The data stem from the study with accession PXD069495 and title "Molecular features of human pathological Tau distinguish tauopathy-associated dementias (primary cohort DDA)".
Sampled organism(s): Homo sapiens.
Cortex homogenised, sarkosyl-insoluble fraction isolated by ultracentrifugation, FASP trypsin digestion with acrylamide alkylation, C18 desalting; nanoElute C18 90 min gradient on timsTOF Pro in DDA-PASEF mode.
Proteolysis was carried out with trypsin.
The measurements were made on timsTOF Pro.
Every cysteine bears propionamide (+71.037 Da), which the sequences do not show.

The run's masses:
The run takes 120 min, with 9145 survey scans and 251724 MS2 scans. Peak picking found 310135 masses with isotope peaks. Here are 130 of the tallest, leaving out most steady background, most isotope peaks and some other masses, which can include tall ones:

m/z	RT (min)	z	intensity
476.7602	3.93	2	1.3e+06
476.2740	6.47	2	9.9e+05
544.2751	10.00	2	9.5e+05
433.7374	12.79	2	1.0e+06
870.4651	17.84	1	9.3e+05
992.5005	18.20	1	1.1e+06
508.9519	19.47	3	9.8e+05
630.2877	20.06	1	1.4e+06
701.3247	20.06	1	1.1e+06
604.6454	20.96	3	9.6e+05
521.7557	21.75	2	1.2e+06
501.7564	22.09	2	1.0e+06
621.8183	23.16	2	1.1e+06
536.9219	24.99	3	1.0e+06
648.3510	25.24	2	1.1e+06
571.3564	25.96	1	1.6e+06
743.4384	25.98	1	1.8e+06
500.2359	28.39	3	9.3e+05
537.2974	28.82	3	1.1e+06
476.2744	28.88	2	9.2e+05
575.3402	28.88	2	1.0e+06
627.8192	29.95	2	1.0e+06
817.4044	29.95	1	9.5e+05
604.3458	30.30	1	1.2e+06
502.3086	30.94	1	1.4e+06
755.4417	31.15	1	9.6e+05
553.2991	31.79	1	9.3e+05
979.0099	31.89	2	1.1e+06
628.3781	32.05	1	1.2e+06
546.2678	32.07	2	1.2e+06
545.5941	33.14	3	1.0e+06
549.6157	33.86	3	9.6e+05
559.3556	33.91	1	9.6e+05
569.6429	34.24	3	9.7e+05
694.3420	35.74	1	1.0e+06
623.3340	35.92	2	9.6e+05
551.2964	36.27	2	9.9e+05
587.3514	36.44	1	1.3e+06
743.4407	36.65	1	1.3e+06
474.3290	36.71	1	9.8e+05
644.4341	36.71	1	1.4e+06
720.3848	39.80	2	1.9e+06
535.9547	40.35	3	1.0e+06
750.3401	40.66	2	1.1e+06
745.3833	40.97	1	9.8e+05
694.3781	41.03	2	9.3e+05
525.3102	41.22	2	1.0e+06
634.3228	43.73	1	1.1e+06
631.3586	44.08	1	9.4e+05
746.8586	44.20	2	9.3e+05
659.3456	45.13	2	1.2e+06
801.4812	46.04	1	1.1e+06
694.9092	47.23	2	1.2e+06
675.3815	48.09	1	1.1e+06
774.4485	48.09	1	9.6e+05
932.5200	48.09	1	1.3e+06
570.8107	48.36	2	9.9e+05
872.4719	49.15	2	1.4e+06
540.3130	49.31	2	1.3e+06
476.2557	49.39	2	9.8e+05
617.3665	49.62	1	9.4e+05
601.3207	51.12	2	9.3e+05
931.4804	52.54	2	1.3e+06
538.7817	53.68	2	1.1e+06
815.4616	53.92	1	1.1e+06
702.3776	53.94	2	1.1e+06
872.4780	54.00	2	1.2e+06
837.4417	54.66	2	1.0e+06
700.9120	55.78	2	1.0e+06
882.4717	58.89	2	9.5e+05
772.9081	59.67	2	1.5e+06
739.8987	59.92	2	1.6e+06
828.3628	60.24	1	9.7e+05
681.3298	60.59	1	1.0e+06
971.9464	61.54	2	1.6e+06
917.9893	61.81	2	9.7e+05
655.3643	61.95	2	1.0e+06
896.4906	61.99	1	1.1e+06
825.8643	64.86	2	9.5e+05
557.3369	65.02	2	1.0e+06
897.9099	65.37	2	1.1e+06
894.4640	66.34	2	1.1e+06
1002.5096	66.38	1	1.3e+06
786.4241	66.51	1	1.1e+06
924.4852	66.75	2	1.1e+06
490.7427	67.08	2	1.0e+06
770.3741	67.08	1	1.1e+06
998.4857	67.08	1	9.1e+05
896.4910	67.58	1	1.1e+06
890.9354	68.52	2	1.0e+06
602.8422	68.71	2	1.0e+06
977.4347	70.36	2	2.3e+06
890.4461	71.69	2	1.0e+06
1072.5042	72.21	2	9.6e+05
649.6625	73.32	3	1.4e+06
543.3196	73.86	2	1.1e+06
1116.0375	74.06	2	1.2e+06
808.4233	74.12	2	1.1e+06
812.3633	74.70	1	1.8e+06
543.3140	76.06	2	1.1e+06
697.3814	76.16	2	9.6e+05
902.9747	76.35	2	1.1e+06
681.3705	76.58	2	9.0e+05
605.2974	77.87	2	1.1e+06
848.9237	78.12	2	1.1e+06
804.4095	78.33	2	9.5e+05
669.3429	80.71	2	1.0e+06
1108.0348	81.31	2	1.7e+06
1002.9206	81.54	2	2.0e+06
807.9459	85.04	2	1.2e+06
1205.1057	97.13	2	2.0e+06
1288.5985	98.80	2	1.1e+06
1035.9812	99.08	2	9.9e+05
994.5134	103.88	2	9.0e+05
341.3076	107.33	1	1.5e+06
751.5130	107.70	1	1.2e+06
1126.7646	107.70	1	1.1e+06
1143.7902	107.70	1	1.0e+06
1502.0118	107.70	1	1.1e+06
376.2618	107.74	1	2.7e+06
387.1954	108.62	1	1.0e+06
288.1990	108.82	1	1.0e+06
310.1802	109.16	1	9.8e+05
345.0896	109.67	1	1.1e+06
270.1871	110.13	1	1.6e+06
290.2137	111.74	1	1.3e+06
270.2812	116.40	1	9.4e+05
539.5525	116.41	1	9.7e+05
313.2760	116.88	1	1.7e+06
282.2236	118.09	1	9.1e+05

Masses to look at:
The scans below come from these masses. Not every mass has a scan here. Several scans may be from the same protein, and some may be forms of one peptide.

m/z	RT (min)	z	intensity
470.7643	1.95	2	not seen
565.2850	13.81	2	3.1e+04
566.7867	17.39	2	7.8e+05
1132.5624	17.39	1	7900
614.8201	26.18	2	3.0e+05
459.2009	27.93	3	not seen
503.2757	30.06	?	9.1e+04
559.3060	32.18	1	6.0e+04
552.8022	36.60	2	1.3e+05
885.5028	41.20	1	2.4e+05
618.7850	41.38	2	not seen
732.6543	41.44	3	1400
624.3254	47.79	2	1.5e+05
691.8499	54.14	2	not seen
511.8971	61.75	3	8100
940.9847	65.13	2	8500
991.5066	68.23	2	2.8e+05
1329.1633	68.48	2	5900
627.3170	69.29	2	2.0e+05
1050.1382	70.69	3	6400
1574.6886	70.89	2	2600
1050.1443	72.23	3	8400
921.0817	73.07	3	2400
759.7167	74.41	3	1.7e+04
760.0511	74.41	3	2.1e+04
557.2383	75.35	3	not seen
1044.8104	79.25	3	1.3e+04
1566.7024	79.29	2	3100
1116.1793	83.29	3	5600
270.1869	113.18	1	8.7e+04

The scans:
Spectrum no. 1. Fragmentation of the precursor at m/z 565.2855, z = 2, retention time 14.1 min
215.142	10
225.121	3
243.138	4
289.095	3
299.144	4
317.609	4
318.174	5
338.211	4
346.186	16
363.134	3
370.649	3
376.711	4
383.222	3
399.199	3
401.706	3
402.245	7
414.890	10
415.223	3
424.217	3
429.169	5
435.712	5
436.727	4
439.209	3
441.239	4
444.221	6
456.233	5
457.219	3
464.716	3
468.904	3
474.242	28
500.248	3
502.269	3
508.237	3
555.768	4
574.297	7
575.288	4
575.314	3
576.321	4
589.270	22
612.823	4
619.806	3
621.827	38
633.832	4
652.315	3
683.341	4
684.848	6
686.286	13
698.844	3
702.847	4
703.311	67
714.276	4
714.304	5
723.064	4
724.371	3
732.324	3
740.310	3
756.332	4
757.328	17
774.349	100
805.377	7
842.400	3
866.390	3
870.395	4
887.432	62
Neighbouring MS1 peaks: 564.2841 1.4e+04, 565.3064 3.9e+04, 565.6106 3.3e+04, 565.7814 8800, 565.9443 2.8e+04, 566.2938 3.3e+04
Peaks accounted for: 346.186 -> y3 +GNR; 474.242 -> y4 +Q; 589.270 -> y5 +D; 703.311 -> y6 +N; 774.349 -> y7 +A; 887.432 -> y8 +I; 444.221 -> y8++; 456.233 -> y4-H2O; 457.219 -> y4-NH3; 686.286 -> y6-NH3; 756.332 -> y7-H2O; 757.328 -> y7-NH3; 435.712 -> y8-NH3++; 225.121 -> b2-H2O; 338.211 -> b3-H2O; 215.142 -> a2
Interpretation: EIIANDQGNR [low]; else EILANDQGNR [low]
From: Heat shock cognate 71 kDa protein (HSPA8, P11142) (or a close relative)

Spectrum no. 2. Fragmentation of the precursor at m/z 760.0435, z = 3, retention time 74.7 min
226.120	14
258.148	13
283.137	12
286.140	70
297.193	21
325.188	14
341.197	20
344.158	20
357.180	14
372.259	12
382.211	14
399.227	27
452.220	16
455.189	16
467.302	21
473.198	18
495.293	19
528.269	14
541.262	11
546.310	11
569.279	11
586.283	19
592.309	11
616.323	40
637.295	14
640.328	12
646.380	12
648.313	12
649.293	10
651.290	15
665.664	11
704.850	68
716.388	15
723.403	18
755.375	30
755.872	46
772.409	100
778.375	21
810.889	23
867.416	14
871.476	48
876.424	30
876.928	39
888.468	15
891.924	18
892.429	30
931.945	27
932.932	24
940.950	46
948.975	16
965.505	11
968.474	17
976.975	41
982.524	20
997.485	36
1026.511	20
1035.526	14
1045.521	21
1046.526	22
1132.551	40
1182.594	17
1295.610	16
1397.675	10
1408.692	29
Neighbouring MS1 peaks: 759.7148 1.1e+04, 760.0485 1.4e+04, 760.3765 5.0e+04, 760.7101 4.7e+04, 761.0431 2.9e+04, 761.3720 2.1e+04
Peaks accounted for: 341.197 -> y3 +HGK; 616.323 -> y5 +FQ; 772.409 -> y7 +GV; 871.476 -> y8 +V; 1045.521 -> y9 +C; 1132.551 -> y10 +S; 1295.610 -> y11 +Y; 648.313 -> y11++; 891.924 -> y16++; 976.975 -> y18++ +GI; 1026.511 -> y19++ +V; 226.120 -> b3 +GPA; 325.188 -> b4 +V; 382.211 -> b5 +G; 495.293 -> b6 +I; 723.403 -> b8 +DL; 982.524 -> b11 +GTT; 452.220 -> y4-NH3; 755.375 -> y7-NH3; 968.474 -> y18-NH3++; 592.309 -> b7-H2O; 297.193 -> a4; 286.140 -> internal GID; 892.429 -> y16++ isotope; 1046.526 -> y9 isotope
Interpretation: GPAVGIDLGTTYSCVGVFQHGK via the M+1 peak [very low]
From: Heat shock cognate 71 kDa protein (HSPA8, P11142), if the peptide is right

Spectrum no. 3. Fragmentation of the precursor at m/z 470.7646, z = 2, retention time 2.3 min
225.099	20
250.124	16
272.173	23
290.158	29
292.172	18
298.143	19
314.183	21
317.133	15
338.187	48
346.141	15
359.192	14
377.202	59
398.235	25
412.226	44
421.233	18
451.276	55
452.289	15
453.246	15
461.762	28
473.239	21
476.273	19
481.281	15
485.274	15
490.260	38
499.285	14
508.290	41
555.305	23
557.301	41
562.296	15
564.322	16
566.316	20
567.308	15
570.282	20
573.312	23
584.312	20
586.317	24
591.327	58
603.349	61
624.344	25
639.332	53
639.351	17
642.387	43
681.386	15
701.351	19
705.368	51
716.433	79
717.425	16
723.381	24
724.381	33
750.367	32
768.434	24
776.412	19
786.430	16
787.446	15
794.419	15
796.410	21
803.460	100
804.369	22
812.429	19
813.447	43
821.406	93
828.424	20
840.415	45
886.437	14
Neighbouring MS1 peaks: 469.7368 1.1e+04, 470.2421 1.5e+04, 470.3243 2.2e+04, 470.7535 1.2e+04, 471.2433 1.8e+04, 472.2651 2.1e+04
Peaks accounted for: 490.260 -> y5; 603.349 -> y6 +L; 716.433 -> y7 +L; 803.460 -> y8 +S; 225.099 -> b2 +HS; 338.187 -> b3 +L; 508.290 -> b5 +LG; 723.381 -> b7 +TN; 794.419 -> b8 +A; 314.183 -> y3-H2O; 473.239 -> y5-NH3; 586.317 -> y6-NH3; 591.327 -> b6-H2O; 705.368 -> b7-H2O; 776.412 -> b8-H2O; 461.762 -> precursor-H2O++
Interpretation: HSLLGTNAK [very high]
From: Histamine N-methyltransferase (HNMT, P50135)

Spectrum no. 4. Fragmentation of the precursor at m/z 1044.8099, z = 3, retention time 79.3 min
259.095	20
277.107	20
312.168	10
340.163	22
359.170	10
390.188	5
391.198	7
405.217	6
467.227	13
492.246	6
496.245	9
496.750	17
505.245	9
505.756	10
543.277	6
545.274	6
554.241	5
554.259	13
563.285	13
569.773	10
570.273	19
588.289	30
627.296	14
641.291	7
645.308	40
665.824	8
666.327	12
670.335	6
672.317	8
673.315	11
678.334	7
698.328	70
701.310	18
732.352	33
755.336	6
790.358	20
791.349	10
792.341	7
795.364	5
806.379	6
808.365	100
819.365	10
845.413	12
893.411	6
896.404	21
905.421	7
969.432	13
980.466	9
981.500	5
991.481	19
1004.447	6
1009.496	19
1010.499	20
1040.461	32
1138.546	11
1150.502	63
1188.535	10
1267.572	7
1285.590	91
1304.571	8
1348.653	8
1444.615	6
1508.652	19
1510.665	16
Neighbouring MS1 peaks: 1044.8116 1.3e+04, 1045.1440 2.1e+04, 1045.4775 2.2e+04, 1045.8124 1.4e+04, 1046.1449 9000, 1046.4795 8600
Peaks accounted for: 277.107 -> y2 +EE; 390.188 -> y3 +I; 588.289 -> y5 +PT; 645.308 -> y6 +G; 732.352 -> y7 +S; 819.365 -> y8 +S; 1004.447 -> y11 +GGA; 1188.535 -> y13 +PS; 1285.590 -> y14 +P; 405.217 -> b3 +LYQ; 492.246 -> b4 +S; 563.285 -> b5 +A; 808.365 -> b8 +GGM; 905.421 -> b9 +P; 1150.502 -> b12 +GGM; 1304.571 -> b14 +PG; 1508.652 -> b16 +GF; 259.095 -> y2-H2O; 570.273 -> y5-H2O; 627.296 -> y6-H2O; 1267.572 -> y14-H2O; 545.274 -> b5-H2O; 790.358 -> b8-H2O; 791.349 -> b8-NH3; 340.163 -> internal PGGGA; 359.170 -> internal PGGF; 467.227 -> internal PPSGGA
Interpretation: LYQSAGGMPGGMPGGFPGGGAPPSGGASSGPTIEE [very high]
From: Heat shock cognate 71 kDa protein (HSPA8, P11142)

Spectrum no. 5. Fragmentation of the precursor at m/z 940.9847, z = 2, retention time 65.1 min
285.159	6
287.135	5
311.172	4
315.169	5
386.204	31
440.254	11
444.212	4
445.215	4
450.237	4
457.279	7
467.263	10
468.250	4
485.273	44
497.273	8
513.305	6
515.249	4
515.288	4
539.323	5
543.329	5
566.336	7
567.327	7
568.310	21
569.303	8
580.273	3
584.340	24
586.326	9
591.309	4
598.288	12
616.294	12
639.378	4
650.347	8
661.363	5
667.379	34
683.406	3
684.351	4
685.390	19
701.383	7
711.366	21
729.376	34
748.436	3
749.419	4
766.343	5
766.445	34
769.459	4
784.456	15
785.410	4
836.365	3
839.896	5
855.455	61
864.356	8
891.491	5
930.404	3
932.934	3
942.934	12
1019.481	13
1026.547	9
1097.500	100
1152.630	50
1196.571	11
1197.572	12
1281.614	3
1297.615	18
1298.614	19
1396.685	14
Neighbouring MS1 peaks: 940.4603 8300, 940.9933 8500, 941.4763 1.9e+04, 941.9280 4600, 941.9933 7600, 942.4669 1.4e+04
Peaks accounted for: 766.343 -> y6; 1097.500 -> y9 +PAY; 1196.571 -> y10 +V; 1297.615 -> y11 +T; 1396.685 -> y12 +V; 315.169 -> b3 +VTN; 386.204 -> b4 +A; 485.273 -> b5 +V; 584.340 -> b6 +V; 685.390 -> b7 +T; 784.456 -> b8 +V; 467.263 -> b5-H2O; 468.250 -> b5-NH3; 566.336 -> b6-H2O; 667.379 -> b7-H2O; 766.445 -> b8-H2O; 457.279 -> a5; 287.135 -> internal TNA; 1197.572 -> y10 isotope; 1298.614 -> y11 isotope
Interpretation: VTNAVVTVPAYFNDSQR [high]
From: Heat shock cognate 71 kDa protein (HSPA8, P11142)

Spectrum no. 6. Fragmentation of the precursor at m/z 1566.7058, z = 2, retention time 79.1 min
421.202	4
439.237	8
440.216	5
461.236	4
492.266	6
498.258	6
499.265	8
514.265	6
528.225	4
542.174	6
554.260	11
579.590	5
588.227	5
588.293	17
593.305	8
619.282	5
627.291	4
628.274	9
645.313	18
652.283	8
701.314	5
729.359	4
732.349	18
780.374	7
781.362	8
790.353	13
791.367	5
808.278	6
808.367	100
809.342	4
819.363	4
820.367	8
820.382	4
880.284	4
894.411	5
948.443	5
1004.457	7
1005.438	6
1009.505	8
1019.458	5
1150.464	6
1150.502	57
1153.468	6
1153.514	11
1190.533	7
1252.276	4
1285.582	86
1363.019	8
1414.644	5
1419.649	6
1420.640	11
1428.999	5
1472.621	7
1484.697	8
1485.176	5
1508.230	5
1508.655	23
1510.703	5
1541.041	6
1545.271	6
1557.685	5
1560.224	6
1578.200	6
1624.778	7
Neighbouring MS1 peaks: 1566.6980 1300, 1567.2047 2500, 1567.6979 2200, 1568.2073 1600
The same neutral mass as scan 4, in a different charge state and at about the same time. The peaks in common include that scan's b12, b16, y5, y6, y7, y8, y11 and y14.
Peaks accounted for: 588.293 -> y5; 645.313 -> y6 +G; 732.349 -> y7 +S; 819.363 -> y8 +S; 1004.457 -> y11 +GGA; 1285.582 -> y14 +PPS; 808.367 -> b8; 1019.458 -> b11 +PGG; 1150.502 -> b12 +M; 1508.655 -> b16; 627.291 -> y6-H2O; 790.353 -> b8-H2O; 780.374 -> a8; 1557.685 -> precursor-H2O++
Interpretation: LYQSAGGMPGGMPGGFPGGGAPPSGGASSGPTIEE [high]
From: Heat shock cognate 71 kDa protein (HSPA8, P11142)

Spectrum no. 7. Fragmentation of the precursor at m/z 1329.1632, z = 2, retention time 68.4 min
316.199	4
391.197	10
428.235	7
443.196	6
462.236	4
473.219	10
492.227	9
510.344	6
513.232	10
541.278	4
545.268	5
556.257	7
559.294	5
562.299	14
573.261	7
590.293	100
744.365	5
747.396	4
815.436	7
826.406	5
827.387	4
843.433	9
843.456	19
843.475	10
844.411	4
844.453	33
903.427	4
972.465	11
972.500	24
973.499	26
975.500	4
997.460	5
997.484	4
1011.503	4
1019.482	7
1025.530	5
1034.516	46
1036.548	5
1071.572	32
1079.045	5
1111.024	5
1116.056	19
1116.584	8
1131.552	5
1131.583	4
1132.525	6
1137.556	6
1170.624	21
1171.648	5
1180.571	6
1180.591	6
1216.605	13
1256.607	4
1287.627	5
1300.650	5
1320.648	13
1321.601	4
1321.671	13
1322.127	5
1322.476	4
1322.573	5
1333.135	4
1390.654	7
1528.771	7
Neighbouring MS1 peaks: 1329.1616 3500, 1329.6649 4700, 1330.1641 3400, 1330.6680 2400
Peaks accounted for: 843.456 -> y8; 972.500 -> y9 +E; 1071.572 -> y10 +V; 1170.624 -> y11 +V; 1034.516 -> y19++; 1116.056 -> y20++ +Y; 590.293 -> b5; 744.365 -> b7 +PG; 843.433 -> b8 +V; 1025.530 -> y19-H2O++; 573.261 -> b5-NH3; 826.406 -> b8-NH3; 562.299 -> a5; 815.436 -> a8; 1320.648 -> precursor-NH3++; 513.232 -> internal PSAEQ; 541.278 -> internal PGVCI; 973.499 -> y9 isotope
Interpretation: VQAQYPGVCINNEVVEPSAEQIAK [high]
From: Histamine N-methyltransferase (HNMT, P50135)

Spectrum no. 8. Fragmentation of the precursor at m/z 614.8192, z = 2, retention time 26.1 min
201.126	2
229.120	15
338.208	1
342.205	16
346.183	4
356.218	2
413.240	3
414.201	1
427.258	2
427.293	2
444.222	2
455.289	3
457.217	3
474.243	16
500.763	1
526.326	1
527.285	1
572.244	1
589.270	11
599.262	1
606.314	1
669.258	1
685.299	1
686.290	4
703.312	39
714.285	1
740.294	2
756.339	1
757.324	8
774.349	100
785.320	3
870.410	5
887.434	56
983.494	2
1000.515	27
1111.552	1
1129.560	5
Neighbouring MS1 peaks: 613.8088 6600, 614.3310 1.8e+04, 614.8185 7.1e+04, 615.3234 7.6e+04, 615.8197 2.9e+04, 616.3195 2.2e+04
Peaks accounted for: 346.183 -> y3 +GNR; 474.243 -> y4 +Q; 589.270 -> y5 +D; 703.312 -> y6 +N; 774.349 -> y7 +A; 887.434 -> y8 +I; 444.222 -> y8++; 1000.515 -> y9 +I; 500.763 -> y9++; 1129.560 -> y10 +E; 229.120 -> b2 +VE; 342.205 -> b3 +I; 455.289 -> b4 +I; 526.326 -> b5 +A; 457.217 -> y4-NH3; 572.244 -> y5-NH3; 685.299 -> y6-H2O; 686.290 -> y6-NH3; 756.339 -> y7-H2O; 757.324 -> y7-NH3; 870.410 -> y8-NH3; 983.494 -> y9-NH3; 1111.552 -> y10-H2O; 201.126 -> a2; 427.293 -> a4; 338.208 -> internal EII-H2O; 356.218 -> internal EII; 414.201 -> internal IAND; 427.258 -> internal EIIA
Interpretation: VEIIANDQGNR [moderate]; else VEILANDQGNR [very low]
From: Heat shock cognate 71 kDa protein (HSPA8, P11142) (or a close relative)

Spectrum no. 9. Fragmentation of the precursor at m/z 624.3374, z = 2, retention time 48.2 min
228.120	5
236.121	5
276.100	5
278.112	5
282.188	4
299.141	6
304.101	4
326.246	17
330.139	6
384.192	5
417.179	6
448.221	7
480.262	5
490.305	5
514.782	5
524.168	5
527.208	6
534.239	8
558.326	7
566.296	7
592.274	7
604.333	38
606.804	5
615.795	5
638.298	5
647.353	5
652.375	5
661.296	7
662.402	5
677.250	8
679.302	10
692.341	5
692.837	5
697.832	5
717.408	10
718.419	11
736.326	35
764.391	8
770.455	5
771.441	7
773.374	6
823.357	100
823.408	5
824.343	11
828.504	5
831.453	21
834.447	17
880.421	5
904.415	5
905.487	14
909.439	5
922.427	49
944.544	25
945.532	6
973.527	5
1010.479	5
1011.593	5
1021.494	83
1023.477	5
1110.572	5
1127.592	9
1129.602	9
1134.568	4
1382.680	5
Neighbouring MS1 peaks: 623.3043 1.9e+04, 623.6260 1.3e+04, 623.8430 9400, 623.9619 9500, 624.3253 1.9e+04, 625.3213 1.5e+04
Peaks accounted for: 448.221 -> y3 +WDK; 592.274 -> y5 +SG; 679.302 -> y6 +S; 736.326 -> y7 +G; 823.357 -> y8 +S; 922.427 -> y9 +V; 1021.494 -> y10 +V; 1134.568 -> y11 +I; 326.246 -> b3 +IIV; 661.296 -> y6-H2O; 904.415 -> y9-H2O
Interpretation: IIVVSGSSGWDK [very high]
From: Histamine N-methyltransferase (HNMT, P50135)

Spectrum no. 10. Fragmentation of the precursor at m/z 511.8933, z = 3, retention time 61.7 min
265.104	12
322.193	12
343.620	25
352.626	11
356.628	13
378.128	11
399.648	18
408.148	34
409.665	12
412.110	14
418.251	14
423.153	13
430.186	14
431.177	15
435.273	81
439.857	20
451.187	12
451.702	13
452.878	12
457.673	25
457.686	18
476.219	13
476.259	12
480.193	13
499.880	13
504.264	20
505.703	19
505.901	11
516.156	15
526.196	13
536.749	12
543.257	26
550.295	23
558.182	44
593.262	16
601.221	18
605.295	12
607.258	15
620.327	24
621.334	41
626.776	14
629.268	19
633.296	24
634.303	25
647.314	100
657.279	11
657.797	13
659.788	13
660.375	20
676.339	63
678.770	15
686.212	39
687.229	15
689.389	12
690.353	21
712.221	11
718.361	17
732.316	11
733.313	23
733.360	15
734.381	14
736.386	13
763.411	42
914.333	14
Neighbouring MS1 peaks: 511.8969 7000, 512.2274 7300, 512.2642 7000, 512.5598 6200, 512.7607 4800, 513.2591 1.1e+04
Peaks accounted for: 322.193 -> y2 +FR; 435.273 -> y3 +L; 550.295 -> y4 +D; 621.334 -> y5 +A; 504.264 -> b4; 686.212 -> b5 +E[Cation:Fe]; 418.251 -> y3-NH3; 718.361 -> y6-NH3; 476.259 -> a4
Interpretation: ARFEELNADLFR, carrying an iron(III) ion in place of three protons (+52.911 Da) at an undetermined site [high]
From: Heat shock cognate 71 kDa protein (HSPA8, P11142) (or a close relative)

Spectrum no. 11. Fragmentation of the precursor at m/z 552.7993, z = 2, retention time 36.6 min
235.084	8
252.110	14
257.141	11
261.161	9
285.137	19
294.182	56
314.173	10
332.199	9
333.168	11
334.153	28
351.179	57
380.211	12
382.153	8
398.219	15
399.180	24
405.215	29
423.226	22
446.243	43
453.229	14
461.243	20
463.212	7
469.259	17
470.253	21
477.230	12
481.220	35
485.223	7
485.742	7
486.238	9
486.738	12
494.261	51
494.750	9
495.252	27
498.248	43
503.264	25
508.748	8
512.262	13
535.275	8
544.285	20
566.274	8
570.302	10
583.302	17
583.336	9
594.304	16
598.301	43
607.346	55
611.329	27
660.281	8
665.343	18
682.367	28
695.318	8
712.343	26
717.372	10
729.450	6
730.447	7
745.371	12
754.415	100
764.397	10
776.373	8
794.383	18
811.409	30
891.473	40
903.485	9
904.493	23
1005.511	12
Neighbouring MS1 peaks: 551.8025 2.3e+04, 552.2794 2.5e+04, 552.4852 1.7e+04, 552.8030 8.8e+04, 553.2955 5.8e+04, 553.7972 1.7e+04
Peaks accounted for: 294.182 -> y2 +FK; 423.226 -> y3 +E; 494.261 -> y4 +A; 607.346 -> y5 +I; 754.415 -> y6 +F; 891.473 -> y7 +H; 446.243 -> y7++; 1005.511 -> y8 +N; 503.264 -> y8++; 351.179 -> b3 +VNH; 498.248 -> b4 +F; 611.329 -> b5 +I; 682.367 -> b6 +A; 811.409 -> b7 +E; 405.215 -> y3-H2O; 477.230 -> y4-NH3; 494.750 -> y8-NH3++; 333.168 -> b3-H2O; 334.153 -> b3-NH3; 481.220 -> b4-NH3; 594.304 -> b5-NH3; 665.343 -> b6-NH3; 794.383 -> b7-NH3; 470.253 -> a4; 583.336 -> a5; 544.285 -> precursor-NH3++; 252.110 -> internal NH; 257.141 -> internal HF-CO; 261.161 -> internal FI; 285.137 -> internal HF; 314.173 -> internal IAE; 332.199 -> internal FIA; 398.219 -> internal HFI; 399.180 -> internal NHF; 461.243 -> internal FIAE; 469.259 -> internal HFIA; 512.262 -> internal NHFI
Interpretation: VNHFIAEFK [very high]
From: Heat shock cognate 71 kDa protein (HSPA8, P11142)

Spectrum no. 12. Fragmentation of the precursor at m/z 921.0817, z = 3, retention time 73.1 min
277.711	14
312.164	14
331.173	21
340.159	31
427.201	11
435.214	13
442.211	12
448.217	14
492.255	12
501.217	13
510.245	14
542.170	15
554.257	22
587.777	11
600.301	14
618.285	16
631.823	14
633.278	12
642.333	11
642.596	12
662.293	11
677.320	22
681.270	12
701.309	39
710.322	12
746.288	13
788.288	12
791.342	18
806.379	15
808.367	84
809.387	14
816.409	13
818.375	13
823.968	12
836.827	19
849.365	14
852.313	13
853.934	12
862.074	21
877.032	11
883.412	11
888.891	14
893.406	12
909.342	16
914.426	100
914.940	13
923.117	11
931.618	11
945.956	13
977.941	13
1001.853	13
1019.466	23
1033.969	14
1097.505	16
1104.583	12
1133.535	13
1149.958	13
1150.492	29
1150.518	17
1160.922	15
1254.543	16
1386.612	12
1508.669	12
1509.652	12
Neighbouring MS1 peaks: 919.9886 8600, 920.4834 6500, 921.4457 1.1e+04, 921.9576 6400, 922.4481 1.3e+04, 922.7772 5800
Relative to scan 6, the neutral mass is about 371.17 Da lighter. The peaks in common include scan 6's b8, b11, b12 and b16. Moved by the same mass: scan 6's y11 to 633.278 (y8 here), y14 to 914.426 (y11 here).
Peaks accounted for: 633.278 -> y8; 914.426 -> y11 +PPS; 492.255 -> b4; 677.320 -> b7 +AGG; 808.367 -> b8 +M; 1019.466 -> b11 +PGG; 1150.492 -> b12 +M; 1508.669 -> b16; 791.342 -> b8-NH3; 340.159 -> internal PGGGA
Interpretation: LYQSAGGMPGGMPGGFPGGGAPPSGGASSGPT [high]
From: Heat shock cognate 71 kDa protein (HSPA8, P11142)

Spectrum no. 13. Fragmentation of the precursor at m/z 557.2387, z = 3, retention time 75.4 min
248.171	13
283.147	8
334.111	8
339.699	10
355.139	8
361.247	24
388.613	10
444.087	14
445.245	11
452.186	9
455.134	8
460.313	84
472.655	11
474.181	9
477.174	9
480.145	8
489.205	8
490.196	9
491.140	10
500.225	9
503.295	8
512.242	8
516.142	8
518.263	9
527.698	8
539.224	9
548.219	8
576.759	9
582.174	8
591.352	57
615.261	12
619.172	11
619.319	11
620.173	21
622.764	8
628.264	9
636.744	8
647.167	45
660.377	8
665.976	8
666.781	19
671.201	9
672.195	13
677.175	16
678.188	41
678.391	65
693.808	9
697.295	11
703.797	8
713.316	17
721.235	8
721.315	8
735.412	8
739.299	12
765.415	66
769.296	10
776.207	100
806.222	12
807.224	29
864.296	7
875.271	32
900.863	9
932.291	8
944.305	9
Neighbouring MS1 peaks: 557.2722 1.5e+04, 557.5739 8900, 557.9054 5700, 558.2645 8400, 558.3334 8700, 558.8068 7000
Peaks accounted for: 361.247 -> y3 +LTK; 460.313 -> y4 +V; 591.352 -> y5 +M; 678.391 -> y6 +S; 339.699 -> y6++; 765.415 -> y7 +S; 677.175 -> b5; 806.222 -> b6 +E; 660.377 -> y6-H2O; 628.264 -> y11-NH3++; 445.245 -> internal MVLT
Interpretation: SFYPEEVSSMVLTK with an iron(III) ion in place of three protons (+52.911 Da); the site is not settled [high]
From: Heat shock cognate 71 kDa protein (HSPA8, P11142)

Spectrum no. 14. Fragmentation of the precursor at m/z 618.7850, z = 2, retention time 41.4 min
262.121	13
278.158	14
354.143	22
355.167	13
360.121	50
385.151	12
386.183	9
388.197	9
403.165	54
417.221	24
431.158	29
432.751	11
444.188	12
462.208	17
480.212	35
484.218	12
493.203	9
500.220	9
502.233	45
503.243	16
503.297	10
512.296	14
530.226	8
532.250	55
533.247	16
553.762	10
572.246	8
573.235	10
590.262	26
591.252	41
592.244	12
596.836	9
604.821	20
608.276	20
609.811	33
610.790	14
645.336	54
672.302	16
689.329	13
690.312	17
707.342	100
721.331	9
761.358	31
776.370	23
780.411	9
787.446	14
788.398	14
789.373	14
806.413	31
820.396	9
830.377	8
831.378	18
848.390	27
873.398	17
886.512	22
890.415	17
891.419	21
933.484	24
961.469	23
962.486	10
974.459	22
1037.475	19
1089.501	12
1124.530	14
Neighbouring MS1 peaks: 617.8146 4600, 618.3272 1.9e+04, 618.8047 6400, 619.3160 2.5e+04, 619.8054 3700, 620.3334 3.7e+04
Peaks accounted for: 278.158 -> y2 +MK; 480.212 -> y4 +SD; 608.276 -> y5 +Q; 707.342 -> y6 +V; 806.413 -> y7 +V; 974.459 -> y9 +D[Dehydrated]A; 1089.501 -> y10 +D; 360.121 -> b3 +FDD[Dehydrated]; 431.158 -> b4 +A; 530.226 -> b5 +V; 462.208 -> y4-H2O; 590.262 -> y5-H2O; 591.252 -> y5-NH3; 689.329 -> y6-H2O; 690.312 -> y6-NH3; 788.398 -> y7-H2O; 789.373 -> y7-NH3; 403.165 -> a4; 502.233 -> a5
Interpretation: FDD[Dehydrated]AVVQSDMK [moderate]; else FD[Dehydrated]DAVVQSDMK [very low]
From: Heat shock cognate 71 kDa protein (HSPA8, P11142)

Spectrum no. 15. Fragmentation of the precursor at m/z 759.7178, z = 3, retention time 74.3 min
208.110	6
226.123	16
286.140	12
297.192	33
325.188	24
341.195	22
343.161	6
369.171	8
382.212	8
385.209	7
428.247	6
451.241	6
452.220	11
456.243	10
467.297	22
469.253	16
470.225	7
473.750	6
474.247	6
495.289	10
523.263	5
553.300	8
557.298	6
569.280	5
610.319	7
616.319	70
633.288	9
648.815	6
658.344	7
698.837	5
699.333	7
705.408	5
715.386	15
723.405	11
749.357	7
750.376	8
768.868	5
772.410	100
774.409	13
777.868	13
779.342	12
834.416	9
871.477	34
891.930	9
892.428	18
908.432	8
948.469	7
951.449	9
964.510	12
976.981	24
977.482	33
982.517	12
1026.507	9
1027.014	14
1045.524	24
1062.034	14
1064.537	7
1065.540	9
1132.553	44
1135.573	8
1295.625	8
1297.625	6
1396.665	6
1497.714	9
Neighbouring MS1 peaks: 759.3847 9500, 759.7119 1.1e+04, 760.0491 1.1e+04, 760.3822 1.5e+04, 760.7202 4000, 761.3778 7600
Peaks accounted for: 341.195 -> y3 +HGK; 469.253 -> y4 +Q; 616.319 -> y5 +F; 715.386 -> y6 +V; 772.410 -> y7 +G; 871.477 -> y8 +V; 1045.524 -> y9 +C; 523.263 -> y9++; 1132.553 -> y10 +S; 1295.625 -> y11 +Y; 1396.665 -> y12 +T; 698.837 -> y12++; 1497.714 -> y13 +T; 749.357 -> y13++; 777.868 -> y14++ +G; 834.416 -> y15++ +L; 891.930 -> y16++ +D; 948.469 -> y17++ +I; 976.981 -> y18++ +G; 1026.507 -> y19++ +V; 1062.034 -> y20++ +A; 226.123 -> b3 +GPA; 325.188 -> b4 +V; 382.212 -> b5 +G; 495.289 -> b6 +I; 610.319 -> b7 +D; 723.405 -> b8 +L; 982.517 -> b11 +GTT; 451.241 -> y4-H2O; 452.220 -> y4-NH3; 768.868 -> y14-H2O++; 208.110 -> b3-H2O; 964.510 -> b11-H2O; 297.192 -> a4; 467.297 -> a6; 286.140 -> internal GID; 385.209 -> internal VGID; 553.300 -> internal PAVGID; 699.333 -> y12++ isotope; 892.428 -> y16++ isotope; 977.482 -> y18++ isotope; 1027.014 -> y19++ isotope
Interpretation: GPAVGIDLGTTYSCVGVFQHGK [very high]
From: Heat shock cognate 71 kDa protein (HSPA8, P11142)

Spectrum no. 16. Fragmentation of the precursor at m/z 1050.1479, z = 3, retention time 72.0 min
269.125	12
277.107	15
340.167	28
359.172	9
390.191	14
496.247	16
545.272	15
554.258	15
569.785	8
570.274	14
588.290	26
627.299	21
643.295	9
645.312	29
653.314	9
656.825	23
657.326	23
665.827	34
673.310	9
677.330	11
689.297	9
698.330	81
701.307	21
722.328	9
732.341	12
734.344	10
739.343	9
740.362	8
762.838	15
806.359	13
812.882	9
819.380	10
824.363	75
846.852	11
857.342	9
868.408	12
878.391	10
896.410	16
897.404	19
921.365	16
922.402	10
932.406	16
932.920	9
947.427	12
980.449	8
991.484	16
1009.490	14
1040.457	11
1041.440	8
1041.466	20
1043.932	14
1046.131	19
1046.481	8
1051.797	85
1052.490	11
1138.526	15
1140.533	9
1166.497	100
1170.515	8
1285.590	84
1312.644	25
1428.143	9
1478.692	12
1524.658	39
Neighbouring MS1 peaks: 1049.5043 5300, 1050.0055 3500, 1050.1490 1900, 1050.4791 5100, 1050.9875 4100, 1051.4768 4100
Compared with scan 4, the neutral mass is about 16.01 Da heavier. The peaks in common include scan 4's y2, y3, y5, y6, y7, y8 and y14. Shifted by that mass: scan 4's b8 to 824.363, b12 to 1166.497, b16 to 1524.658.
Peaks accounted for: 277.107 -> y2 +EE; 390.191 -> y3 +I; 588.290 -> y5 +PT; 645.312 -> y6 +G; 732.341 -> y7 +S; 819.380 -> y8 +S; 947.427 -> y10 +GA; 1285.590 -> y14; 677.330 -> b7; 824.363 -> b8 +M[Oxidation]; 1166.497 -> b12; 1524.658 -> b16; 570.274 -> y5-H2O; 627.299 -> y6-H2O; 1170.515 -> y13-H2O; 545.272 -> b5-H2O; 806.359 -> b8-H2O; 269.125 -> internal PGGG; 359.172 -> internal PGGF
Interpretation: LYQSAGGM[Oxidation]PGGMPGGFPGGGAPPSGGASSGPTIEE [high]
From: Heat shock cognate 71 kDa protein (HSPA8, P11142)

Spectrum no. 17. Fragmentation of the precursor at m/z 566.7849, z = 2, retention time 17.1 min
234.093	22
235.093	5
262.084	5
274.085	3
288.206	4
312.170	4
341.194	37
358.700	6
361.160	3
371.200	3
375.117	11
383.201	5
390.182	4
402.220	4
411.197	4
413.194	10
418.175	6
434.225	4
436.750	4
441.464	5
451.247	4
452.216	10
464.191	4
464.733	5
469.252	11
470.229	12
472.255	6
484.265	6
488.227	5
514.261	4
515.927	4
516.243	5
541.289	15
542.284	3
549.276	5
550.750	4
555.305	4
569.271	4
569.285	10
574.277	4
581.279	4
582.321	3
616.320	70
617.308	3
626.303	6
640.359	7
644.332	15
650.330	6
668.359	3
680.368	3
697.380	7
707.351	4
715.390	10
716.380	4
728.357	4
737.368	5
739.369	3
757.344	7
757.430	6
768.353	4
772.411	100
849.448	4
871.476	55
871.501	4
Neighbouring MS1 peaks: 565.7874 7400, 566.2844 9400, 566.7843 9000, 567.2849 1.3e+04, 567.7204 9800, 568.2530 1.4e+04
Compared with scan 15, the neutral mass is about 1144.58 Da lighter. The peaks in common include scan 15's y3, y4, y5, y6, y7 and y8.
Peaks accounted for: 341.194 -> y3 +HGK; 469.252 -> y4 +Q; 616.320 -> y5 +F; 715.390 -> y6 +V; 772.411 -> y7 +G; 871.476 -> y8 +V; 262.084 -> b2 +SC; 418.175 -> b4 +VG; 234.093 -> a2; 390.182 -> a4; 413.194 -> internal FQH
Interpretation: SCVGVFQHGK [very high]
From: Heat shock cognate 71 kDa protein (HSPA8, P11142) (or a close relative)

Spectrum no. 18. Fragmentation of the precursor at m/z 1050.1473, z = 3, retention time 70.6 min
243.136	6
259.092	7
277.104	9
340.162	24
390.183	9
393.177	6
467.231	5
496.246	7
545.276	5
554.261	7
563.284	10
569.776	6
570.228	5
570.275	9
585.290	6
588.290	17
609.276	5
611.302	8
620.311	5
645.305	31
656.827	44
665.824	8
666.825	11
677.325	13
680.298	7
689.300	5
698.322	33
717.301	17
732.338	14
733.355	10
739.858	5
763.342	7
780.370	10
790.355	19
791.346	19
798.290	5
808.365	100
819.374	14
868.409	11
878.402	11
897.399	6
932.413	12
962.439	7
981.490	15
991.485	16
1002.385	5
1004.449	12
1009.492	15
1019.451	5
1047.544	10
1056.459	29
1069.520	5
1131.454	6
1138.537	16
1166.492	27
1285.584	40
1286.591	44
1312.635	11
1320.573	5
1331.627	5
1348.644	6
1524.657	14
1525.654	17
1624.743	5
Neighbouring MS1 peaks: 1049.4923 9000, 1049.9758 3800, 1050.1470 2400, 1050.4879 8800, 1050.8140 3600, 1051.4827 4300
The same precursor as scan 16. A modification may sit on another residue here, which would move the fragments between the two sites. Recurring here: scan 16's b16, y2, y3, y5, y6, y7, y8 and y14.
Peaks accounted for: 277.104 -> y2 +EE; 390.183 -> y3 +I; 588.290 -> y5 +PT; 645.305 -> y6 +G; 732.338 -> y7 +S; 819.374 -> y8 +S; 1004.449 -> y11 +GGA; 1285.584 -> y14 +PPS; 1624.743 -> y19; 563.284 -> b5; 620.311 -> b6 +G; 677.325 -> b7 +G; 808.365 -> b8 +M; 962.439 -> b10 +PG; 1019.451 -> b11 +G; 1166.492 -> b12 +M[Oxidation]; 1320.573 -> b14 +PG; 1524.657 -> b16 +GF; 259.092 -> y2-H2O; 570.275 -> y5-H2O; 545.276 -> b5-H2O; 790.355 -> b8-H2O; 791.346 -> b8-NH3; 780.370 -> a8; 243.136 -> internal IE; 340.162 -> internal PGGGA; 1286.591 -> y14 isotope; 1525.654 -> b16 isotope
Interpretation: LYQSAGGMPGGM[Oxidation]PGGFPGGGAPPSGGASSGPTIEE [moderate]; else LYQSAGGMPGGMP[Oxidation]GGFPGGGAPPSGGASSGPTIEE [very low]; else LYQSAGGMP[Oxidation]GGMPGGFPGGGAPPSGGASSGPTIEE [very low]
From: Heat shock cognate 71 kDa protein (HSPA8, P11142)

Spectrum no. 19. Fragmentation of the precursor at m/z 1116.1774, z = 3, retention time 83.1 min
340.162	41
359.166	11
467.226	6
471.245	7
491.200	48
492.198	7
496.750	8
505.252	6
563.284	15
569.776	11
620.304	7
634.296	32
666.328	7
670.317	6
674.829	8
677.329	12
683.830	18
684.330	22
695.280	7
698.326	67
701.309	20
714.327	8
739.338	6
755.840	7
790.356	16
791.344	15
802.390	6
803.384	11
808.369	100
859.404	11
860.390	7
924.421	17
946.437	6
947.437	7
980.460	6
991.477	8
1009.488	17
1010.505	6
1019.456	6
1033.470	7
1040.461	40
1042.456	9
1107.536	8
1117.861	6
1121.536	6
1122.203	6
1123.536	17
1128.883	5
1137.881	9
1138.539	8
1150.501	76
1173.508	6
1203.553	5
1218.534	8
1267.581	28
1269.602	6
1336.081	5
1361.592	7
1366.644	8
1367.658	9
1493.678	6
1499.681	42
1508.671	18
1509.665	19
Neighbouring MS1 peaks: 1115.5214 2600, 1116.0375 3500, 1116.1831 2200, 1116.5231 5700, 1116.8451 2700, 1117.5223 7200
Compared with scan 4, this peptide measures about 214.10 Da heavier. Recurring here: that scan's b5, b8, b12 and b16. Moved by the same mass: scan 4's y2 to 491.200 (y4 here), y5 to 802.390 (y7 here), y6 to 859.404 (y8 here), y7 to 946.437 (y9 here), y8 to 1033.470 (y10 here).
Peaks accounted for: 491.200 -> y4; 802.390 -> y7 +PTI; 859.404 -> y8 +G; 946.437 -> y9 +S; 1033.470 -> y10 +S; 1218.534 -> y13 +GGA; 1499.681 -> y16 +PPS; 563.284 -> b5; 620.304 -> b6 +G; 677.329 -> b7 +G; 808.369 -> b8 +M; 1019.456 -> b11 +PGG; 1150.501 -> b12 +M; 1361.592 -> b15 +PGG; 1508.671 -> b16 +F; 790.356 -> b8-H2O; 791.344 -> b8-NH3; 340.162 -> internal PGGGA; 467.226 -> internal PPSGGA; 471.245 -> internal IEEV; 947.437 -> y9 isotope; 1509.665 -> b16 isotope
Interpretation: LYQSAGGMPGGMPGGFPGGGAPPSGGASSGPTIEEVD [high]
From: Heat shock cognate 71 kDa protein (HSPA8, P11142)

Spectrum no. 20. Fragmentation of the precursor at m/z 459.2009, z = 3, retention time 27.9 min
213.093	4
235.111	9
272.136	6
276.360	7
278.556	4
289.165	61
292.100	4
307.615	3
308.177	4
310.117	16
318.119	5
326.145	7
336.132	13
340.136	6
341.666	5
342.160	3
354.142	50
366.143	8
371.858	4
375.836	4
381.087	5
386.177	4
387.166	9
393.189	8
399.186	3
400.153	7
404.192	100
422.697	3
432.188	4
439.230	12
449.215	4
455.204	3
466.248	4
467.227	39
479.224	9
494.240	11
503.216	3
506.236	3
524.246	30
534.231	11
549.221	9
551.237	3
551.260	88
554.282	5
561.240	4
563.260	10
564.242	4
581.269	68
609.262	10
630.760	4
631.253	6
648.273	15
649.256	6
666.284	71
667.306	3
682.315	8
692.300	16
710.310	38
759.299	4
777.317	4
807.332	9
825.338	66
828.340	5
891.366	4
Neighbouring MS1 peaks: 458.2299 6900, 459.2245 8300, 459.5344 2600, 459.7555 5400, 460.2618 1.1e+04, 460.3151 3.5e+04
Peaks accounted for: 289.165 -> y2 +NR; 404.192 -> y3 +D; 551.260 -> y4 +F; 666.284 -> y5 +D; 354.142 -> b3 +DTH; 467.227 -> b4 +L; 524.246 -> b5 +G; 581.269 -> b6 +G; 710.310 -> b7 +E; 825.338 -> b8 +D; 272.136 -> y2-NH3; 386.177 -> y3-H2O; 387.166 -> y3-NH3; 534.231 -> y4-NH3; 648.273 -> y5-H2O; 649.256 -> y5-NH3; 777.317 -> y6-H2O; 891.366 -> y8-H2O; 503.216 -> y9-NH3++; 336.132 -> b3-H2O; 449.215 -> b4-H2O; 506.236 -> b5-H2O; 563.260 -> b6-H2O; 692.300 -> b7-H2O; 807.332 -> b8-H2O; 326.145 -> a3; 439.230 -> a4; 682.315 -> a7
Interpretation: DTHLGGEDFDNR [very high]
From: Heat shock cognate 71 kDa protein (HSPA8, P11142) (or a close relative)

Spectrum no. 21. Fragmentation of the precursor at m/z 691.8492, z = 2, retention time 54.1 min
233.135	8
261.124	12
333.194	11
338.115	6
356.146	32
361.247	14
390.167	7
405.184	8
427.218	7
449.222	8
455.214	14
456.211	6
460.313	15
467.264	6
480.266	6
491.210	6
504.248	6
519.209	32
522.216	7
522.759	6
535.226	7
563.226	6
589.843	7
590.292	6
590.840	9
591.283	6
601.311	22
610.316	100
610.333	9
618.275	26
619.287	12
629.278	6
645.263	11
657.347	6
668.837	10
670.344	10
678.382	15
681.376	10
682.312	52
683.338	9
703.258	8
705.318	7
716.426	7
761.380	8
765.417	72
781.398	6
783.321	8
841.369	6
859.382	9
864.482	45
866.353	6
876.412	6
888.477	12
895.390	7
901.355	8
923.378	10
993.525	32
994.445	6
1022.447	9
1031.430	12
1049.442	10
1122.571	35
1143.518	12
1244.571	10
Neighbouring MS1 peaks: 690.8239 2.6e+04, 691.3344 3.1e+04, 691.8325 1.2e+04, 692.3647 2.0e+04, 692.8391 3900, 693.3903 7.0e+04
Compared with scan 13, this peptide measures about 287.01 Da lighter. Recurring here: that scan's y3, y4, y6 and y7. Shifted by that mass: scan 13's b5 to 390.167 (b3 here), b6 to 519.209 (b4 here).
Peaks accounted for: 361.247 -> y3 +LTK; 460.313 -> y4 +V; 678.382 -> y6 +SM; 765.417 -> y7 +S; 864.482 -> y8 +V; 993.525 -> y9 +E; 1122.571 -> y10 +E; 610.316 -> y11++ +P; 261.124 -> b2 +YP; 390.167 -> b3 +E; 519.209 -> b4 +E; 618.275 -> b5 +V; 705.318 -> b6 +S; 923.378 -> b8 +SM; 1022.447 -> b9 +V; 601.311 -> y11-H2O++; 895.390 -> a8; 683.338 -> precursor-NH3++; 356.146 -> internal PEE; 455.214 -> internal PEEV; 629.278 -> internal PEEVSS
Interpretation: YPEEVSSMVLTK [very high]
From: Heat shock cognate 71 kDa protein (HSPA8, P11142)

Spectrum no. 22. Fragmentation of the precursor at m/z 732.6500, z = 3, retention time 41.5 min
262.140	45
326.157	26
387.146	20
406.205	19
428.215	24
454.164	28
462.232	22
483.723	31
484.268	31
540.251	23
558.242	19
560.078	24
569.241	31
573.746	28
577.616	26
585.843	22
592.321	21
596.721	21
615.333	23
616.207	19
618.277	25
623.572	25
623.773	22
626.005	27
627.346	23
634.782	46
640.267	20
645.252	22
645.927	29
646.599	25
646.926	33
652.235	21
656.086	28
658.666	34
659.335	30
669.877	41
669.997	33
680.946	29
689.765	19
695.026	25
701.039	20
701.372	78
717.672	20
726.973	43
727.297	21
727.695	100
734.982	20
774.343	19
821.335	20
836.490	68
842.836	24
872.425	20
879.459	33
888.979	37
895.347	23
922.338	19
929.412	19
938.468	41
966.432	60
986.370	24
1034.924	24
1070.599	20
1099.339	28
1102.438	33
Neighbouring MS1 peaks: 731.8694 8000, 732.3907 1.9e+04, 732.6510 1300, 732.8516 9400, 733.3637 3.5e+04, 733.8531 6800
Peaks accounted for: 262.140 -> y2 +DK; 540.251 -> y4 +FM; 1102.438 -> y8; 842.836 -> y13++; 645.927 -> y15+++ +NH; 966.432 -> b8; 483.723 -> b8++; 634.782 -> b10++ +QC; 726.973 -> precursor-NH3+++
Interpretation: FLNHSTEHQCMQEFMDK [high]
From: Histamine N-methyltransferase (HNMT, P50135)

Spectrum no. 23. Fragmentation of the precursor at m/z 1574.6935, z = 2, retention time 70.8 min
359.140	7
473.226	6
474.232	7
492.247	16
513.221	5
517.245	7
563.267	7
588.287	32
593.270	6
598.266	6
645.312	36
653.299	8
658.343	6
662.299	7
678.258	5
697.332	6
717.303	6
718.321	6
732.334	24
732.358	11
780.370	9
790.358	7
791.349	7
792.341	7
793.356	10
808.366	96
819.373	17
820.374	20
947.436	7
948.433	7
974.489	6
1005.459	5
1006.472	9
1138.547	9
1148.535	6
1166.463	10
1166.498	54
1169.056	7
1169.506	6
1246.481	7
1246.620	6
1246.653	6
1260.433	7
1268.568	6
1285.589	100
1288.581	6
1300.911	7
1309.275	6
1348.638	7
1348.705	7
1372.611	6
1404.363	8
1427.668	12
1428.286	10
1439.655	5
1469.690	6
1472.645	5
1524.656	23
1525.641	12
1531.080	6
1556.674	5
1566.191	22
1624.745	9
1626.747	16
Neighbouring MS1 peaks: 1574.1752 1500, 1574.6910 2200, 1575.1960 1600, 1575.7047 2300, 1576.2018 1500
The same neutral mass as scan 16, in a different charge state. A modification may sit on another residue here, which would move the fragments between the two sites. Shared peaks include that scan's b12, b16, y5, y6, y7, y8, y10 and y14.
Peaks accounted for: 588.287 -> y5; 645.312 -> y6 +G; 732.334 -> y7 +S; 819.373 -> y8 +S; 947.436 -> y10 +GA; 1285.589 -> y14; 1624.745 -> y19; 492.247 -> b4; 808.366 -> b8; 1166.498 -> b12; 1524.656 -> b16; 473.226 -> y4-H2O; 474.232 -> b4-H2O; 790.358 -> b8-H2O; 780.370 -> a8; 1566.191 -> precursor-NH3++; 359.140 -> internal GGMP[Oxidation]; 948.433 -> y10 isotope
Interpretation: LYQSAGGMP[Oxidation]GGMPGGFPGGGAPPSGGASSGPTIEE [moderate]; else LYQSAGGMPGGM[Oxidation]PGGFPGGGAPPSGGASSGPTIEE [very low]
From: Heat shock cognate 71 kDa protein (HSPA8, P11142)

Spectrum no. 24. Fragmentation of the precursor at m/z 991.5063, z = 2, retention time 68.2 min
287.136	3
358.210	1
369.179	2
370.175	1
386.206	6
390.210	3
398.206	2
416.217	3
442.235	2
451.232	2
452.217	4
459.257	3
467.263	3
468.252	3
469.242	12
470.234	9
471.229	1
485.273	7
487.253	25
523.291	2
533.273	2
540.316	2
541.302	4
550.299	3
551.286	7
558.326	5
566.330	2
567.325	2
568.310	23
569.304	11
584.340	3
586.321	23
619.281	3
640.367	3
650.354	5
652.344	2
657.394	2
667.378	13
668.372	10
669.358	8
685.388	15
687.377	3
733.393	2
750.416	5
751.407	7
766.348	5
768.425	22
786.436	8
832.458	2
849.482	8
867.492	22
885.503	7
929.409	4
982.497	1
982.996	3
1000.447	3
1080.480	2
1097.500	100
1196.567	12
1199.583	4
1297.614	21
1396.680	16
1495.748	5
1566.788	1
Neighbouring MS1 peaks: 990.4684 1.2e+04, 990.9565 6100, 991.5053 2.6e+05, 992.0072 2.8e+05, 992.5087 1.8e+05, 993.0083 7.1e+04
Compared with scan 5, the neutral mass is about 101.04 Da heavier. The peaks in common include that scan's y6, y9, y10, y11 and y12. Shifted by that mass: that scan's b3 to 416.217 (b4 here), b4 to 487.253 (b5 here), b5 to 586.321 (b6 here), b6 to 685.388 (b7 here), b7 to 786.436 (b8 here).
Peaks accounted for: 390.210 -> y3 +SQR; 619.281 -> y5 +ND; 766.348 -> y6 +F; 929.409 -> y7 +Y; 1000.447 -> y8 +A; 1097.500 -> y9 +P; 1196.567 -> y10 +V; 1297.614 -> y11 +T; 1396.680 -> y12 +V; 1495.748 -> y13 +V; 1566.788 -> y14 +A; 416.217 -> b4; 487.253 -> b5 +A; 586.321 -> b6 +V; 685.388 -> b7 +V; 786.436 -> b8 +T; 885.503 -> b9 +V; 1080.480 -> y9-NH3; 398.206 -> b4-H2O; 469.242 -> b5-H2O; 568.310 -> b6-H2O; 667.378 -> b7-H2O; 768.425 -> b8-H2O; 867.492 -> b9-H2O; 459.257 -> a5; 558.326 -> a6; 657.394 -> a7; 982.497 -> precursor-H2O++; 982.996 -> precursor-NH3++; 287.136 -> internal TNA; 386.206 -> internal VTNA
Interpretation: TVTNAVVTVPAYFNDSQR [very high]
From: Heat shock cognate 71 kDa protein (HSPA8, P11142)

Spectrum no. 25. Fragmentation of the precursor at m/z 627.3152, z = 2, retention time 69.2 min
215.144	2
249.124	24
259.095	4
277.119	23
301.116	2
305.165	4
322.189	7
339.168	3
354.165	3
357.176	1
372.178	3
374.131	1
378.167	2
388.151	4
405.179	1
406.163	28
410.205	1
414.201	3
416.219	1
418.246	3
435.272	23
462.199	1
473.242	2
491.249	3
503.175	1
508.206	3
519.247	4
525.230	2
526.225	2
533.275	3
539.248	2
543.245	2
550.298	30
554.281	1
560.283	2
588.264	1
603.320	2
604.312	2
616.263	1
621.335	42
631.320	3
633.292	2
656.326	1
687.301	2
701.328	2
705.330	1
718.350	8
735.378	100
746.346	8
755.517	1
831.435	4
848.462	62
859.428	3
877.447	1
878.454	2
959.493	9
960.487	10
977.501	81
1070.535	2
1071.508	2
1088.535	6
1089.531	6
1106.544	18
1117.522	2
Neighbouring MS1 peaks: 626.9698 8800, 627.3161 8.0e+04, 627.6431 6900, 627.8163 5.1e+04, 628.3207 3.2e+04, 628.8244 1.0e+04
Compared with scan 10, the neutral mass is about 280.04 Da lighter. The peaks in common include that scan's y2, y3, y4 and y5. Shifted by that mass: that scan's b5 to 406.163 (b3 here).
Peaks accounted for: 322.189 -> y2 +FR; 435.272 -> y3 +L; 550.298 -> y4 +D; 621.335 -> y5 +A; 735.378 -> y6 +N; 848.462 -> y7 +L; 977.501 -> y8 +E; 1106.544 -> y9 +E; 277.119 -> b2 +FE; 406.163 -> b3 +E; 519.247 -> b4 +L; 633.292 -> b5 +N; 305.165 -> y2-NH3; 418.246 -> y3-NH3; 533.275 -> y4-NH3; 603.320 -> y5-H2O; 604.312 -> y5-NH3; 718.350 -> y6-NH3; 831.435 -> y7-NH3; 416.219 -> y7-NH3++; 959.493 -> y8-H2O; 960.487 -> y8-NH3; 1088.535 -> y9-H2O; 1089.531 -> y9-NH3; 388.151 -> b3-H2O; 616.263 -> b5-NH3; 687.301 -> b6-NH3; 249.124 -> a2; 378.167 -> a3; 491.249 -> a4; 259.095 -> internal EE; 301.116 -> internal NAD; 339.168 -> internal ELN-H2O; 354.165 -> internal EEL-H2O; 357.176 -> internal ELN; 372.178 -> internal EEL; 414.201 -> internal LNAD
Interpretation: FEELNADLFR [very high]
From: Heat shock cognate 71 kDa protein (HSPA8, P11142) (or a close relative)

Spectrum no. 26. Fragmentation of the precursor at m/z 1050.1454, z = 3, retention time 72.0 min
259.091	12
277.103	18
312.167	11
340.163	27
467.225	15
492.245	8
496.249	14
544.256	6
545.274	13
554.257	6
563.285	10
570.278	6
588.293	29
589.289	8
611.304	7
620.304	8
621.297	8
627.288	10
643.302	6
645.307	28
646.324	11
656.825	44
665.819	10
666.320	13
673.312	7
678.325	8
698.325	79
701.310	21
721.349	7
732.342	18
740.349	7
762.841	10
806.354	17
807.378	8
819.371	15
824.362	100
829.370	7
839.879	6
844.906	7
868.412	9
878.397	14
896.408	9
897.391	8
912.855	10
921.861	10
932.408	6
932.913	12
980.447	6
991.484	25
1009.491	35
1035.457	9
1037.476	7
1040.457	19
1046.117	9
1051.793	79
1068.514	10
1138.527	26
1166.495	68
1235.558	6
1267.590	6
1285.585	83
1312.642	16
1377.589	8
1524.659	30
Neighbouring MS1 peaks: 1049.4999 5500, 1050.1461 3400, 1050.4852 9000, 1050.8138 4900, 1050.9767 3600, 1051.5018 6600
The same precursor as scan 16 and at about the same time. Recurring here: that scan's b12, b16, y2, y5, y6, y7, y8 and y14.
Peaks accounted for: 277.103 -> y2 +EE; 588.293 -> y5 +PTI; 645.307 -> y6 +G; 732.342 -> y7 +S; 819.371 -> y8 +S; 1285.585 -> y14; 492.245 -> b4; 563.285 -> b5 +A; 620.304 -> b6 +G; 824.362 -> b8 +GM[Oxidation]; 1035.457 -> b11 +PGG; 1166.495 -> b12 +M; 1377.589 -> b15 +PGG; 1524.659 -> b16 +F; 259.091 -> y2-H2O; 570.278 -> y5-H2O; 1267.590 -> y14-H2O; 545.274 -> b5-H2O; 806.354 -> b8-H2O; 340.163 -> internal PGGGA; 467.225 -> internal PPSGGA
Interpretation: LYQSAGGM[Oxidation]PGGMPGGFPGGGAPPSGGASSGPTIEE [high]
From: Heat shock cognate 71 kDa protein (HSPA8, P11142)

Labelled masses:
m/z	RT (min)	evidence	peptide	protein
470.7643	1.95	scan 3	HSLLGTNAK	HNMT
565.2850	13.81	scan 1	EIIANDQGNR (I or L uncertain)	HSPA8 (or a close relative)
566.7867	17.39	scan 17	SCVGVFQHGK	HSPA8 (or a close relative)
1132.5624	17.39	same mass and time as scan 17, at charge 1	SCVGVFQHGK	HSPA8 (or a close relative)
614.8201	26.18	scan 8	VEIIANDQGNR (I or L uncertain)	HSPA8 (or a close relative)
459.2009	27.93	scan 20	DTHLGGEDFDNR	HSPA8 (or a close relative)
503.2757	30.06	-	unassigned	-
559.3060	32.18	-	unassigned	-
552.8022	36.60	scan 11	VNHFIAEFK	HSPA8
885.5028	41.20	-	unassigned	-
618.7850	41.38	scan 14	FDD[Dehydrated]AVVQSDMK (site uncertain)	HSPA8
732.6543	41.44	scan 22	FLNHSTEHQCMQEFMDK	HNMT
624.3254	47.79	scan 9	IIVVSGSSGWDK	HNMT
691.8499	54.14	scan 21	YPEEVSSMVLTK	HSPA8
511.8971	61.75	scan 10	ARFEELNADLFR and an iron(III) ion in place of three protons (+52.911 Da), position not fixed by the fragments	HSPA8 (or a close relative)
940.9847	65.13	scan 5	VTNAVVTVPAYFNDSQR	HSPA8
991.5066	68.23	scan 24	TVTNAVVTVPAYFNDSQR	HSPA8
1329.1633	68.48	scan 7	VQAQYPGVCINNEVVEPSAEQIAK	HNMT
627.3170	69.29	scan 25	FEELNADLFR	HSPA8 (or a close relative)
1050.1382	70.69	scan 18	LYQSAGGMPGGM[Oxidation]PGGFPGGGAPPSGGASSGPTIEE (site uncertain)	HSPA8
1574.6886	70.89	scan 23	LYQSAGGMP[Oxidation]GGMPGGFPGGGAPPSGGASSGPTIEE (site uncertain)	HSPA8
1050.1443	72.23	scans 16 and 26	LYQSAGGM[Oxidation]PGGMPGGFPGGGAPPSGGASSGPTIEE	HSPA8
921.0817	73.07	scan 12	LYQSAGGMPGGMPGGFPGGGAPPSGGASSGPT	HSPA8
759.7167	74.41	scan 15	GPAVGIDLGTTYSCVGVFQHGK	HSPA8
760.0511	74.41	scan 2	GPAVGIDLGTTYSCVGVFQHGK via the M+1 peak (only a guess)	HSPA8, if the peptide is right
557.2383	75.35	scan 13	SFYPEEVSSMVLTK with an iron(III) ion in place of three protons (+52.911 Da) (unlocalised)	HSPA8
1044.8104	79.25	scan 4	LYQSAGGMPGGMPGGFPGGGAPPSGGASSGPTIEE	HSPA8
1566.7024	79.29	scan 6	LYQSAGGMPGGMPGGFPGGGAPPSGGASSGPTIEE	HSPA8
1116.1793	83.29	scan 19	LYQSAGGMPGGMPGGFPGGGAPPSGGASSGPTIEEVD	HSPA8
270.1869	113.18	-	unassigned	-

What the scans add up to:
- Scans 1, 4, 5, 6, 8, 10, 11, 12, 13, 14, 15, 16, 17, 18, 19, 20, 21, 23, 24, 25 and 26: 16 peptides of Heat shock cognate 71 kDa protein (HSPA8, P11142). These scans cover residues 4-36, 78-88, 113-126, 138-155, 225-236, 238-246, 300-311 and 610-646 of its 646 residues. 6 of the peptides could also come from a close relative. Scan 2 may belong here too.
- Scans 3, 7, 9 and 22: 4 peptides of Histamine N-methyltransferase (HNMT, P50135). These scans cover residues 22-38, 74-97, 159-167 and 170-181 of its 292 residues.